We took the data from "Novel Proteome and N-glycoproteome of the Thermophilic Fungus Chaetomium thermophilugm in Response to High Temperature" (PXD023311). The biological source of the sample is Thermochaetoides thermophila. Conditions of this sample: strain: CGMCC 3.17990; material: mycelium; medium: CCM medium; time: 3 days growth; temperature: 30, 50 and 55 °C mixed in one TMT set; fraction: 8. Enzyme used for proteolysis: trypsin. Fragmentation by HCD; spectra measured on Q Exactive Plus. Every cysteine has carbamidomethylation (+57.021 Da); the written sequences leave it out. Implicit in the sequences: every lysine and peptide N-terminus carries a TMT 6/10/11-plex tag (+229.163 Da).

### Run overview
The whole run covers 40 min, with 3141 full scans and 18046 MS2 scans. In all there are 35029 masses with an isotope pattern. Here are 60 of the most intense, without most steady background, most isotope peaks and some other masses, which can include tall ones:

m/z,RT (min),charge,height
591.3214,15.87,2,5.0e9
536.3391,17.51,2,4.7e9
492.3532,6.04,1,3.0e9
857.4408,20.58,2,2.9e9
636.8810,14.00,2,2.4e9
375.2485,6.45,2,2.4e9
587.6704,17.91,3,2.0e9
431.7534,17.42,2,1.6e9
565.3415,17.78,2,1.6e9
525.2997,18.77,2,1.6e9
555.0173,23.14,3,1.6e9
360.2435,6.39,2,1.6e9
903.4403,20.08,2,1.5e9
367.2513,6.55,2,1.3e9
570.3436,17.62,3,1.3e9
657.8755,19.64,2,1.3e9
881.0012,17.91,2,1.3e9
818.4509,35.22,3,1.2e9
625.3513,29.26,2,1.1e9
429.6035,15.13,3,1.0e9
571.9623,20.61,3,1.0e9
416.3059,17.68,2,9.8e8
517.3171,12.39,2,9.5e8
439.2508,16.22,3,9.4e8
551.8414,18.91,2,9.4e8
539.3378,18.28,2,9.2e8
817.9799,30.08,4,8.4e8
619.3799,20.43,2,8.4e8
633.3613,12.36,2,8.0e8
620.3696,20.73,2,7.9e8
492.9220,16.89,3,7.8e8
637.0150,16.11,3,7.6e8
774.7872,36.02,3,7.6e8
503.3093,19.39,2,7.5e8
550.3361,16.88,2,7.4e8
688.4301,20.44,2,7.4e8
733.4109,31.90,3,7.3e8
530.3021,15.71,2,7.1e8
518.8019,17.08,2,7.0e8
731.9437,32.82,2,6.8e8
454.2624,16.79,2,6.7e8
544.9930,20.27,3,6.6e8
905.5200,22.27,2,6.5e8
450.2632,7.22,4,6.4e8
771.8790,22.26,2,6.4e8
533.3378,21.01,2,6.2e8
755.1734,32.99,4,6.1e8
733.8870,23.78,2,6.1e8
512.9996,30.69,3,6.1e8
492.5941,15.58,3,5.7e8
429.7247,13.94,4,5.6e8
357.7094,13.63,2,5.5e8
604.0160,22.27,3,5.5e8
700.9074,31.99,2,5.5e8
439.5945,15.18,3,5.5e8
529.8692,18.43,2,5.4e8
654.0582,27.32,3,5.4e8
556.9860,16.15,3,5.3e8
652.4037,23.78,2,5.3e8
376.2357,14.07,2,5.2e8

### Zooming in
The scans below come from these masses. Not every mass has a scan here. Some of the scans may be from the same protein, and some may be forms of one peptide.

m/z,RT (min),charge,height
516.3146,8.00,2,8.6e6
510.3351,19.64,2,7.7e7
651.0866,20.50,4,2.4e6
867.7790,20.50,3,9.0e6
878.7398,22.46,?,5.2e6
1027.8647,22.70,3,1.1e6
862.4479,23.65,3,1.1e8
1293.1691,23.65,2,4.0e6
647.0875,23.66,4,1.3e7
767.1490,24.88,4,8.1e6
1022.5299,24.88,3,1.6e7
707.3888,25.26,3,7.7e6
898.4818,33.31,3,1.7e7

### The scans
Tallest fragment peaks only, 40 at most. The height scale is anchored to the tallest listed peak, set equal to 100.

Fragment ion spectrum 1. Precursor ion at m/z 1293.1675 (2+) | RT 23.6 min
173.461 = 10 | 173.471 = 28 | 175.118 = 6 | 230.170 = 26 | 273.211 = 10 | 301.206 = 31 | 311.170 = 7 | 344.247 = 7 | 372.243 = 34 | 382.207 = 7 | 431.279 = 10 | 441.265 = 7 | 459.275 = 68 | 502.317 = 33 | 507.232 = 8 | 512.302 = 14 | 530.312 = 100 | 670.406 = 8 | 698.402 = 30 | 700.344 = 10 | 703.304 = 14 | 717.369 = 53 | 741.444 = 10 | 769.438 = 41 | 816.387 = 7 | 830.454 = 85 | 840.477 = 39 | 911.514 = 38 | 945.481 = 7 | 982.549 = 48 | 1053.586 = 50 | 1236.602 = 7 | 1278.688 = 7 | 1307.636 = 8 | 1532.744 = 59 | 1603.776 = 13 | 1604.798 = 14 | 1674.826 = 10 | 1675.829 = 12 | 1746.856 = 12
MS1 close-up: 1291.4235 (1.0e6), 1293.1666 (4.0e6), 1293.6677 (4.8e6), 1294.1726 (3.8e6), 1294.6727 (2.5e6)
Ions assigned:
m/z 175.118: y1
m/z 230.170: intact tag
m/z 273.211: a1
m/z 301.206: b1
m/z 311.170: internal APAA
m/z 344.247: a2
m/z 372.243: b2
m/z 382.207: internal PAAAA
m/z 431.279: a3
m/z 441.265: b3-H2O
m/z 459.275: b3
m/z 502.317: a4
m/z 507.232: y4
m/z 512.302: b4-H2O
m/z 530.312: b4
m/z 670.406: a6
m/z 698.402: b6
m/z 700.344: y6-NH3
m/z 717.369: y6
m/z 741.444: a7
m/z 769.438: b7
m/z 830.454: y7
m/z 840.477: b8
m/z 911.514: b9
m/z 945.481: y8
m/z 982.549: b10
m/z 1053.586: b11
m/z 1236.602: y10
m/z 1278.688: b14
m/z 1307.636: y11
m/z 1532.744: y14
m/z 1603.776: y15
m/z 1674.826: y16
m/z 1675.829: y16 iso1
Rank 1: AASAPAAAAAAPGAAYQDIPISNMR (high)
Protein: Dihydrolipoyllysine-residue acetyltransferase component of pyruvate dehydrogenase complex, mitochondrial (CTHT_0032020, G0S4X6, Chaetomium thermophilum)

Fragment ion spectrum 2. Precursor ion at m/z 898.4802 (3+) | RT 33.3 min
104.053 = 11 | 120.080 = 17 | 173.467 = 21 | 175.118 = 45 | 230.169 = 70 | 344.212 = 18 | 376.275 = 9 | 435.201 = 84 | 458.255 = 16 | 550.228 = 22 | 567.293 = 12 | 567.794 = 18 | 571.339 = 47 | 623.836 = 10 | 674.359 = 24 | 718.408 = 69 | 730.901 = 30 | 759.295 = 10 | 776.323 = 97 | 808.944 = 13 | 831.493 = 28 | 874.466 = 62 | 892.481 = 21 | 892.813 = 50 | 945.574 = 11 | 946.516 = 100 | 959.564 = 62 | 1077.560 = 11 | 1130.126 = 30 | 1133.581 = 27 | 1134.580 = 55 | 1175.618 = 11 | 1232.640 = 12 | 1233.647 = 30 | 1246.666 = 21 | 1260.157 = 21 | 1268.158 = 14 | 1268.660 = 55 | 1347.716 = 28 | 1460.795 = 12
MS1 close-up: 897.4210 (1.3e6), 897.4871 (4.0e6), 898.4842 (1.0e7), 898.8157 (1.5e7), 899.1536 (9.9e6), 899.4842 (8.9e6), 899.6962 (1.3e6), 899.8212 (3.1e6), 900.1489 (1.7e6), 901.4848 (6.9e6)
Ions assigned:
m/z 104.053: immonium M
m/z 120.080: immonium F
m/z 175.118: y1
m/z 230.169: intact tag
m/z 344.212: b1
m/z 435.201: y3
m/z 458.255: b3
m/z 550.228: y4
m/z 567.293: y7++
m/z 571.339: b4
m/z 623.836: y8++
m/z 674.359: y9++
m/z 718.408: b5
m/z 730.901: y10++
m/z 759.295: y6-NH3
m/z 776.323: y6
m/z 808.944: y12++
m/z 831.493: b6
m/z 874.466: y13++
m/z 892.481: parent-H2O+++
m/z 892.813: parent-NH3+++
m/z 946.516: b7
m/z 959.564: b14++
m/z 1077.560: b8
m/z 1130.126: b17++
m/z 1133.581: y7
m/z 1134.580: b9
m/z 1175.618: y19++
m/z 1233.647: b10
m/z 1246.666: y8
m/z 1260.157: b19++
m/z 1347.716: y9
m/z 1460.795: y10
Rank 1: NGGLFIDMGVLTLKPEDMER (high)
Protein: Uracil catabolism protein (CTHT_0027580, G0S764, Chaetomium thermophilum)

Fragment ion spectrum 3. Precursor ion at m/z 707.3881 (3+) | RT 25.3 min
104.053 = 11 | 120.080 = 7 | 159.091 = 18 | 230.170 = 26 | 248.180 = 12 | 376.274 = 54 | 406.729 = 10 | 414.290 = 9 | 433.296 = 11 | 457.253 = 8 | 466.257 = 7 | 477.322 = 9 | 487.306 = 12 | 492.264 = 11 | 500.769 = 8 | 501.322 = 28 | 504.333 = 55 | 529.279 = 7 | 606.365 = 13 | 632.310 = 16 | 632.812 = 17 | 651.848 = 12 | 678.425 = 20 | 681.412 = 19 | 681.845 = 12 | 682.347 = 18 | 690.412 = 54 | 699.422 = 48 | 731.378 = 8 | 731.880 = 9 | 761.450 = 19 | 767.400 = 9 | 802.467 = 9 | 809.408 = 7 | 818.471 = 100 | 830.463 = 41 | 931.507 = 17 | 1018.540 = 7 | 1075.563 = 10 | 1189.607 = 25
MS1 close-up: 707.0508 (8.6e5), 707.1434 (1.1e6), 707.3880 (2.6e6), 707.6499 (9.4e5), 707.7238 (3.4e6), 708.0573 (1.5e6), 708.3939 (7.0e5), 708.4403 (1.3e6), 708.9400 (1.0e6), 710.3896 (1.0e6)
Ions assigned:
m/z 104.053: immonium M
m/z 159.091: immonium W
m/z 230.170: intact tag
m/z 376.274: y1
m/z 414.290: b2
m/z 487.306: y2-NH3
m/z 501.322: b3
m/z 504.333: y2
m/z 681.412: b5-H2O
m/z 690.412: y3
m/z 699.422: b5
m/z 761.450: y4
m/z 802.467: a6
m/z 818.471: y5
m/z 830.463: b6
m/z 931.507: b7
m/z 1018.540: b8
m/z 1075.563: b9
m/z 1189.607: b10
Rank 1: ALSPTMTSGNIGAWQK (high)
Protein: Dihydrolipoyllysine-residue acetyltransferase component of pyruvate dehydrogenase complex, mitochondrial (CTHT_0032020, G0S4X6, Chaetomium thermophilum)

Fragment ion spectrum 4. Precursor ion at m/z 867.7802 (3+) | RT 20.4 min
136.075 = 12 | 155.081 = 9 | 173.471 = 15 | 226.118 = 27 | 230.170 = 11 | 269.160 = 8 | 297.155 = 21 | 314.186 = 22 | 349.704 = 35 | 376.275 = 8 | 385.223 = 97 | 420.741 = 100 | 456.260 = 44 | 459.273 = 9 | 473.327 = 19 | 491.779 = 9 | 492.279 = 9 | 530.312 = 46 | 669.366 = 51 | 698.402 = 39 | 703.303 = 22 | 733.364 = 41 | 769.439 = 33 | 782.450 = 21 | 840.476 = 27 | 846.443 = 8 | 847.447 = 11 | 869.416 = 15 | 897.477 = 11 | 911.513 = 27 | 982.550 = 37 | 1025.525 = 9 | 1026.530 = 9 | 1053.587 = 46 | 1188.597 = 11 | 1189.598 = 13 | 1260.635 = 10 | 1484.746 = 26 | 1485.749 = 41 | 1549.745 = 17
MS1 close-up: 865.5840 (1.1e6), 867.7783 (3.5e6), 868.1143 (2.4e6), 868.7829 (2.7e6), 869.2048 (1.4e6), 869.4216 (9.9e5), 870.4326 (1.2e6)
Relative to scan 1, this peptide measures about 16.00 Da heavier. Recurring here: scan 1's b3, b4, b6, b7, b8, b9, b10 and b11. Moved by the same mass: scan 1's y6 to 733.364, y7 to 846.443.
Ions assigned:
m/z 136.075: immonium Y
m/z 226.118: internal APG
m/z 230.170: intact tag
m/z 297.155: internal AAPG
m/z 459.273: b3
m/z 530.312: b4
m/z 669.366: y6-CH4SO
m/z 698.402: b6
m/z 733.364: y6
m/z 769.439: b7
m/z 782.450: y7-CH4SO
m/z 840.476: b8
m/z 846.443: y7
m/z 897.477: y8-CH4SO
m/z 911.513: b9
m/z 982.550: b10
m/z 1053.587: b11
m/z 1188.597: y10-CH4SO
m/z 1189.598: y10-CH4SO iso1
m/z 1484.746: y14-CH4SO
m/z 1485.749: y14-CH4SO iso1
Rank 1: AASAPAAAAAAPGAAYQDIPISNM[Oxidation]R (fairly high)
Protein: Dihydrolipoyllysine-residue acetyltransferase component of pyruvate dehydrogenase complex, mitochondrial (CTHT_0032020, G0S4X6, Chaetomium thermophilum)

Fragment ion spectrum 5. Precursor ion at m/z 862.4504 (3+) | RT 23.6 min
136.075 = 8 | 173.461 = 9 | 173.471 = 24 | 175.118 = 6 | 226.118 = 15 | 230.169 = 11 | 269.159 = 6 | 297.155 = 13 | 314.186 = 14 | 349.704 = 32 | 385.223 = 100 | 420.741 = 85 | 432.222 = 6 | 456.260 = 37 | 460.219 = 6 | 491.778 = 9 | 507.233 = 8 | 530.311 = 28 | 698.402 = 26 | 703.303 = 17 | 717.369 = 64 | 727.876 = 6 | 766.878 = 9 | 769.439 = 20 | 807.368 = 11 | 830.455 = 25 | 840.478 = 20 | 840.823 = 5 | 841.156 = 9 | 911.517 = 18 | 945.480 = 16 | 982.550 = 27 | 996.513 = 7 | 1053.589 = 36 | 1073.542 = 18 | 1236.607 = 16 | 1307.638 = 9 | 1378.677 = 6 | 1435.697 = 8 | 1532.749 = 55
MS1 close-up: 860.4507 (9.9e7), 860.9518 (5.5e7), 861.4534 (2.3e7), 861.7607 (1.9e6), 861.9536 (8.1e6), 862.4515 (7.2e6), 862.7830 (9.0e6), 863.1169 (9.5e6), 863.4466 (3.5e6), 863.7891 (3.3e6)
Same neutral mass as scan 1, in a different charge state and at about the same time. The peaks in common include that scan's y1, y4, y6, y7, y8, y10, y11 and y14.
Ions assigned:
m/z 136.075: immonium Y
m/z 175.118: y1
m/z 226.118: internal APG
m/z 230.169: intact tag
m/z 297.155: internal AAPG
m/z 460.219: internal PGAAY
m/z 507.233: y4
m/z 530.311: b4
m/z 698.402: b6
m/z 717.369: y6
m/z 766.878: y14++
m/z 769.439: b7
m/z 830.455: y7
m/z 840.478: b8
m/z 911.517: b9
m/z 945.480: y8
m/z 982.550: b10
m/z 1053.589: b11
m/z 1073.542: y9
m/z 1236.607: y10
m/z 1307.638: y11
m/z 1378.677: y12
m/z 1435.697: y13
m/z 1532.749: y14
Rank 1: AASAPAAAAAAPGAAYQDIPISNMR (high)
Protein: Dihydrolipoyllysine-residue acetyltransferase component of pyruvate dehydrogenase complex, mitochondrial (CTHT_0032020, G0S4X6, Chaetomium thermophilum)

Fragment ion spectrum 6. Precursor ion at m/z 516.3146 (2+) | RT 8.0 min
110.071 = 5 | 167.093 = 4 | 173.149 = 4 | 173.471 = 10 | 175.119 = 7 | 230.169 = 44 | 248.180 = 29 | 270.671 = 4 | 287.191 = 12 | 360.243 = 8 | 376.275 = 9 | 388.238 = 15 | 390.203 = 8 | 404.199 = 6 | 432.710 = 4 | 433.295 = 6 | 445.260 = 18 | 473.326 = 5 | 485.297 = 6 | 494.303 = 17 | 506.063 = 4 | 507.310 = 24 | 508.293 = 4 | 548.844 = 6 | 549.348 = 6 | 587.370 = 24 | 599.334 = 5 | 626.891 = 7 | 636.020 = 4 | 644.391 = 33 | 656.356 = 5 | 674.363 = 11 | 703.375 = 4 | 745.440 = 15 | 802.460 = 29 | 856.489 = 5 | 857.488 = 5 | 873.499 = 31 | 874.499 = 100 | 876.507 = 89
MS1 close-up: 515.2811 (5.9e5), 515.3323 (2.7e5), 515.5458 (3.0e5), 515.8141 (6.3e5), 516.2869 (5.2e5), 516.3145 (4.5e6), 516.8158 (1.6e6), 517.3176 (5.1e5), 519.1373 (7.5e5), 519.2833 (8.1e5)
Ions assigned:
m/z 230.169: intact tag
m/z 287.191: b1
m/z 360.243: a2
m/z 376.275: y1
m/z 388.238: b2
m/z 433.295: y2
m/z 445.260: b3
m/z 507.310: parent-H2O++
m/z 587.370: y4
m/z 599.334: b5
m/z 644.391: y5
m/z 656.356: b6
m/z 745.440: y6
Rank 1: GTGPGGK (high)
Protein: Dihydrolipoyllysine-residue acetyltransferase component of pyruvate dehydrogenase complex, mitochondrial (CTHT_0032020, G0S4X6, Chaetomium thermophilum)

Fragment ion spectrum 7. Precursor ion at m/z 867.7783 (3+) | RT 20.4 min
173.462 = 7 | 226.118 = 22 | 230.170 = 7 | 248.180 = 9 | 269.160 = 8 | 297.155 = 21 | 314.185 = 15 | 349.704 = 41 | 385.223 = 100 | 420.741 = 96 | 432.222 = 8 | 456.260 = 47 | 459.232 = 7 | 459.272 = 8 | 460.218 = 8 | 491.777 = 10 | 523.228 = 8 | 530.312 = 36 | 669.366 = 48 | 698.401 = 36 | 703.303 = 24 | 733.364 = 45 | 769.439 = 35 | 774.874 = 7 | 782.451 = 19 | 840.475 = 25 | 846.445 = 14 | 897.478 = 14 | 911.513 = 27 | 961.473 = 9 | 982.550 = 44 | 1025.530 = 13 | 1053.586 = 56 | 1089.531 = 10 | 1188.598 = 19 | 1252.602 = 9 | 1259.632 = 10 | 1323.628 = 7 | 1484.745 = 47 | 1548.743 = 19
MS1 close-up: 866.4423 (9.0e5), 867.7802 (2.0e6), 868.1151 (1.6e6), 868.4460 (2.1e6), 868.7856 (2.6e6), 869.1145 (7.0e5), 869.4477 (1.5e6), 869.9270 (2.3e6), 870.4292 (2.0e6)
Same precursor as scan 4 and at about the same time. The peaks in common include scan 4's b6, b7, b8, b9, b10, b11, y6 and y7.
Ions assigned:
m/z 226.118: internal APG
m/z 230.170: intact tag
m/z 297.155: internal AAPG
m/z 459.232: y4-CH4SO
m/z 459.272: b3
m/z 460.218: internal PGAAY
m/z 523.228: y4
m/z 530.312: b4
m/z 669.366: y6-CH4SO
m/z 698.401: b6
m/z 733.364: y6
m/z 769.439: b7
m/z 774.874: y14++
m/z 782.451: y7-CH4SO
m/z 840.475: b8
m/z 846.445: y7
m/z 897.478: y8-CH4SO
m/z 911.513: b9
m/z 961.473: y8
m/z 982.550: b10
m/z 1025.530: y9-CH4SO
m/z 1053.586: b11
m/z 1089.531: y9
m/z 1188.598: y10-CH4SO
m/z 1252.602: y10
m/z 1259.632: y11-CH4SO
m/z 1323.628: y11
m/z 1484.745: y14-CH4SO
m/z 1548.743: y14
Rank 1: AASAPAAAAAAPGAAYQDIPISNM[Oxidation]R (high)
Protein: Dihydrolipoyllysine-residue acetyltransferase component of pyruvate dehydrogenase complex, mitochondrial (CTHT_0032020, G0S4X6, Chaetomium thermophilum)

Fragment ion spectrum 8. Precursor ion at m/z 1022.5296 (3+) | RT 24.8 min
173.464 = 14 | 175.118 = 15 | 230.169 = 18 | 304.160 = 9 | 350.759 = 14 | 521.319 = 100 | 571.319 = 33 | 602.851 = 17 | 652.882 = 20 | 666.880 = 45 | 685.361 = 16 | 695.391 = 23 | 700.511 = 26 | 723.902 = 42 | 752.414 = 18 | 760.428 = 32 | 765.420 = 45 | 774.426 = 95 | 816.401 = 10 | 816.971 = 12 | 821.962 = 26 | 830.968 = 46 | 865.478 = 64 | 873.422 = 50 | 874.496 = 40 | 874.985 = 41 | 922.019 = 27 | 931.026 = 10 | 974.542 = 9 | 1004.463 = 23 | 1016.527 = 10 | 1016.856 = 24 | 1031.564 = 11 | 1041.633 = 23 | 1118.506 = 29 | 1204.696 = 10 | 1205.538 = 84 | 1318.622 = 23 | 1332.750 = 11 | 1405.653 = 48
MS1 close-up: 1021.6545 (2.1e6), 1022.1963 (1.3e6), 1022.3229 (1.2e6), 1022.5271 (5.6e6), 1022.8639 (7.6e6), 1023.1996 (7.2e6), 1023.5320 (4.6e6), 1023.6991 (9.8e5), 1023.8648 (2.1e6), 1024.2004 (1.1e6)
Ions assigned:
m/z 175.118: y1
m/z 230.169: intact tag
m/z 304.160: y2
m/z 350.759: b2++
m/z 521.319: b5++
m/z 571.319: y5
m/z 602.851: b6++
m/z 666.880: b7++
m/z 685.361: y6
m/z 695.391: b8++
m/z 700.511: b2
m/z 723.902: b9++
m/z 765.420: b10-H2O++
m/z 774.426: b10++
m/z 816.401: y7
m/z 821.962: b11-H2O++
m/z 830.968: b11++
m/z 865.478: b12-H2O++
m/z 873.422: y8
m/z 922.019: b13-H2O++
m/z 931.026: b13++
m/z 974.542: b14++
m/z 1004.463: y9
m/z 1016.527: parent-H2O+++
m/z 1016.856: parent-NH3+++
m/z 1031.564: b15++
m/z 1041.633: b5
m/z 1118.506: y10
m/z 1204.696: b6
m/z 1205.538: y11
m/z 1318.622: y12
m/z 1332.750: b7
m/z 1405.653: y13
Rank 1: LKPEDYQGGTISISNMGMNPAVER (high)
Protein: Dihydrolipoyllysine-residue acetyltransferase component of pyruvate dehydrogenase complex, mitochondrial (CTHT_0032020, G0S4X6, Chaetomium thermophilum)

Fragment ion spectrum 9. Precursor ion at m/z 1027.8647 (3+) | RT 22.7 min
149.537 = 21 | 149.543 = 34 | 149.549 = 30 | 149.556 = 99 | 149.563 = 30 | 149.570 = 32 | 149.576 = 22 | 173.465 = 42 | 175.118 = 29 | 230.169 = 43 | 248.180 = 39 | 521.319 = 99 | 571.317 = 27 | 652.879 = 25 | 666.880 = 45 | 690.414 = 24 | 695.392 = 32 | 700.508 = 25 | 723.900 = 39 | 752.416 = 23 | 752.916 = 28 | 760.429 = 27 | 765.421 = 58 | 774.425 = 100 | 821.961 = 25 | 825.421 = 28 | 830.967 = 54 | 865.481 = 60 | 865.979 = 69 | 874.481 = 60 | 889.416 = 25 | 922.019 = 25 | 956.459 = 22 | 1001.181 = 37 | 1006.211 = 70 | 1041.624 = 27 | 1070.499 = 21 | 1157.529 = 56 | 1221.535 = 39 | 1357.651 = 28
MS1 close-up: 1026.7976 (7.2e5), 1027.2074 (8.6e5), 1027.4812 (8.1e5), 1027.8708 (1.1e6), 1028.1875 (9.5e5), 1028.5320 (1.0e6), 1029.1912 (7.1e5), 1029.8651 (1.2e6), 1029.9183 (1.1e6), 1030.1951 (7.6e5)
Relative to scan 8, this peptide measures about 16.01 Da heavier. Shared peaks include scan 8's b5++, b7++, b8++, b9++, b10++, b11++, y1 and y5. Shifted by that mass: scan 8's y8 to 889.416, y11 to 1221.535.
Ions assigned:
m/z 175.118: y1
m/z 230.169: intact tag
m/z 521.319: b5++
m/z 571.317: y5
m/z 666.880: b7++
m/z 695.392: b8++
m/z 700.508: b2
m/z 723.900: b9++
m/z 765.421: b10-H2O++
m/z 774.425: b10++
m/z 821.961: b11-H2O++
m/z 825.421: y8-CH4SO
m/z 830.967: b11++
m/z 865.481: b12-H2O++
m/z 865.979: b12-H2O++ iso1
m/z 874.481: b12++
m/z 889.416: y8
m/z 922.019: b13-H2O++
m/z 956.459: y9-CH4SO
m/z 1041.624: b5
m/z 1070.499: y10-CH4SO
m/z 1157.529: y11-CH4SO
m/z 1221.535: y11
m/z 1357.651: y13-CH4SO
Rank 1: LKPEDYQGGTISISNMGM[Oxidation]NPAVER (fairly high); else LKPEDYQGGTISISNM[Oxidation]GMNPAVER (very low)
Protein: Dihydrolipoyllysine-residue acetyltransferase component of pyruvate dehydrogenase complex, mitochondrial (CTHT_0032020, G0S4X6, Chaetomium thermophilum)

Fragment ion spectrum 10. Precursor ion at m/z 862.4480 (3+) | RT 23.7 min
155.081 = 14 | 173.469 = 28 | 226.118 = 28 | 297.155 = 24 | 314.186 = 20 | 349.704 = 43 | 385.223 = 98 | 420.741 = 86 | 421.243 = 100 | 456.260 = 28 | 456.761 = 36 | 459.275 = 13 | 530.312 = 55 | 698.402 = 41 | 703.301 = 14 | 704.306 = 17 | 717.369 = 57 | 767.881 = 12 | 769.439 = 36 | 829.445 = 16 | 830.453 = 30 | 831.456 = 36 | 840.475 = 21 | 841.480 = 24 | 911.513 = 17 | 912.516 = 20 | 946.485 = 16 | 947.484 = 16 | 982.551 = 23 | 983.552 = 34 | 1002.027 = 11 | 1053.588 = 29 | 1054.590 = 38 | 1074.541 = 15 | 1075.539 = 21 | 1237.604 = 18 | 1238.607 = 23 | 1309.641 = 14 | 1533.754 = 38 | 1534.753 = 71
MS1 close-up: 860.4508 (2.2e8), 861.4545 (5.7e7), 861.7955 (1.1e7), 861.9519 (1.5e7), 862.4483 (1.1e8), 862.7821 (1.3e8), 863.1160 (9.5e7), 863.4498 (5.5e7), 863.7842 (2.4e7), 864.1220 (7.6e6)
The same neutral mass as scan 1, in a different charge state and at about the same time. The peaks in common include scan 1's b6, b7, b8, b9, b10, b11, y6 and y7.
Ions assigned:
m/z 226.118: internal APG
m/z 297.155: internal AAPG
m/z 459.275: b3
m/z 530.312: b4
m/z 698.402: b6
m/z 717.369: y6
m/z 769.439: b7
m/z 830.453: y7
m/z 840.475: b8
m/z 911.513: b9
m/z 982.551: b10
m/z 1053.588: b11
m/z 1054.590: b11 iso1
Rank 1: AASAPAAAAAAPGAAYQDIPISNMR (fairly high)
Protein: Dihydrolipoyllysine-residue acetyltransferase component of pyruvate dehydrogenase complex, mitochondrial (CTHT_0032020, G0S4X6, Chaetomium thermophilum)

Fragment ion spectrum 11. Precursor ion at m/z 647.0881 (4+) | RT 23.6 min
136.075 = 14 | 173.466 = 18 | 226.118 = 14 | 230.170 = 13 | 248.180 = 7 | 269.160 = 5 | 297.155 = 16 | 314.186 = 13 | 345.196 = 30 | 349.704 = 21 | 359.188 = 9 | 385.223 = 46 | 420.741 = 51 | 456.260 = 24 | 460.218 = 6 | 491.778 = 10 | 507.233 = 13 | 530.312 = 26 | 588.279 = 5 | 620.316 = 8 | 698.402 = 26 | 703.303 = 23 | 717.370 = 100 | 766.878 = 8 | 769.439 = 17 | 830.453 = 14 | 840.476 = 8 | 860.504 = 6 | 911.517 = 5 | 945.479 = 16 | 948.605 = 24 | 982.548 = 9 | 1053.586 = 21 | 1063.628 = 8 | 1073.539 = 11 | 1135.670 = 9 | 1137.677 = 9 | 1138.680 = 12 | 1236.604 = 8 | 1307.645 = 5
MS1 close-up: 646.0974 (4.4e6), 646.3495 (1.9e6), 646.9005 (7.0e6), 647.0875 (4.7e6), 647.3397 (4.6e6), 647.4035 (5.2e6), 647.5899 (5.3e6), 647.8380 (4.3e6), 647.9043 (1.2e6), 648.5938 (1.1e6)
The same neutral mass as scan 10, in a different charge state and at about the same time. The peaks in common include that scan's b6, b7, b8, b9, b10, b11, y6 and y7.
Ions assigned:
m/z 136.075: immonium Y
m/z 226.118: internal APG
m/z 230.170: intact tag
m/z 297.155: internal AAPG
m/z 359.188: y6++
m/z 460.218: internal PGAAY
m/z 507.233: y4
m/z 530.312: b4
m/z 588.279: internal PGAAYQ
m/z 620.316: y5
m/z 698.402: b6
m/z 717.370: y6
m/z 766.878: y14++
m/z 769.439: b7
m/z 830.453: y7
m/z 840.476: b8
m/z 911.517: b9
m/z 945.479: y8
m/z 982.548: b10
m/z 1053.586: b11
m/z 1073.539: y9
m/z 1236.604: y10
m/z 1307.645: y11
Rank 1: AASAPAAAAAAPGAAYQDIPISNMR (high)
Protein: Dihydrolipoyllysine-residue acetyltransferase component of pyruvate dehydrogenase complex, mitochondrial (CTHT_0032020, G0S4X6, Chaetomium thermophilum)

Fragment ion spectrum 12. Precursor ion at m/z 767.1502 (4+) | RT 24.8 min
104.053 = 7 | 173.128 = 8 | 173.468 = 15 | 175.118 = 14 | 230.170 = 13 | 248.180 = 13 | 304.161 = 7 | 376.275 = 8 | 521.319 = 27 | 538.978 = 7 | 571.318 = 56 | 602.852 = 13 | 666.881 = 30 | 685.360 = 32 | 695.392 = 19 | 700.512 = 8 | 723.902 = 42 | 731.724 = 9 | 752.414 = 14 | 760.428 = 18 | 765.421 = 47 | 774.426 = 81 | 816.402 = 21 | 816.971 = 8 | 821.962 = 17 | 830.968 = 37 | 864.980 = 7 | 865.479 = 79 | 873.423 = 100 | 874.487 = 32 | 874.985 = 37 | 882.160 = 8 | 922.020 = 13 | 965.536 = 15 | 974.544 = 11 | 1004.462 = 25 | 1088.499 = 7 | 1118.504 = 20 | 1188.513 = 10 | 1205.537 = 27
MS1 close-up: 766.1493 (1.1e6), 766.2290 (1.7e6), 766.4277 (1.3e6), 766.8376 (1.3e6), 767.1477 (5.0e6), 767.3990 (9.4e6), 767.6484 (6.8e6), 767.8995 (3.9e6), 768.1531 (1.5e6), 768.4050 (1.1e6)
The same neutral mass as scan 8, in a different charge state and at about the same time. The peaks in common include scan 8's y2, y5, y6, y7, y8, y9, y10 and y11.
Ions assigned:
m/z 104.053: immonium M
m/z 175.118: y1
m/z 230.170: intact tag
m/z 304.161: y2
m/z 521.319: b5++
m/z 571.318: y5
m/z 602.852: b6++
m/z 666.881: b7++
m/z 685.360: y6
m/z 695.392: b8++
m/z 700.512: b2
m/z 723.902: b9++
m/z 765.421: b10-H2O++
m/z 774.426: b10++
m/z 816.402: y7
m/z 821.962: b11-H2O++
m/z 830.968: b11++
m/z 865.479: b12-H2O++
m/z 873.423: y8
m/z 874.487: b12++
m/z 874.985: b12++ iso1
m/z 922.020: b13-H2O++
m/z 965.536: b14-H2O++
m/z 974.544: b14++
m/z 1004.462: y9
m/z 1118.504: y10
m/z 1188.513: y11-NH3
m/z 1205.537: y11
Rank 1: LKPEDYQGGTISISNMGMNPAVER (high)
Protein: Dihydrolipoyllysine-residue acetyltransferase component of pyruvate dehydrogenase complex, mitochondrial (CTHT_0032020, G0S4X6, Chaetomium thermophilum)

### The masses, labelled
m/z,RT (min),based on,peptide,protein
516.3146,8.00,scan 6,GTGPGGK,CTHT_0032020
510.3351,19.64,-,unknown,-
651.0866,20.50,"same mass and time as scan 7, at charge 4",AASAPAAAAAAPGAAYQDIPISNM[Oxidation]R,CTHT_0032020
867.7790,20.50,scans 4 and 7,AASAPAAAAAAPGAAYQDIPISNM[Oxidation]R,CTHT_0032020
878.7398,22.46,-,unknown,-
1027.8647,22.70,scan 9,LKPEDYQGGTISISNMGM[Oxidation]NPAVER (site uncertain),CTHT_0032020
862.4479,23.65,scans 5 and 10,AASAPAAAAAAPGAAYQDIPISNMR,CTHT_0032020
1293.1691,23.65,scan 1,AASAPAAAAAAPGAAYQDIPISNMR,CTHT_0032020
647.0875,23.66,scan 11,AASAPAAAAAAPGAAYQDIPISNMR,CTHT_0032020
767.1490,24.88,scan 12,LKPEDYQGGTISISNMGMNPAVER,CTHT_0032020
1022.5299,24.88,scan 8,LKPEDYQGGTISISNMGMNPAVER,CTHT_0032020
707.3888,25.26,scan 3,ALSPTMTSGNIGAWQK,CTHT_0032020
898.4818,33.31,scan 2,NGGLFIDMGVLTLKPEDMER,Uracil catabolism protein (G0S764)

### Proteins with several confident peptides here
- Scans 1, 3, 4, 5, 6, 7, 8, 9, 10, 11 and 12: 4 peptides of Dihydrolipoyllysine-residue acetyltransferase component of pyruvate dehydrogenase complex, mitochondrial (CTHT_0032020, G0S4X6, Chaetomium thermophilum). These scans cover residues 41-56, 198-204, 213-237 and 361-384 of its 459 residues.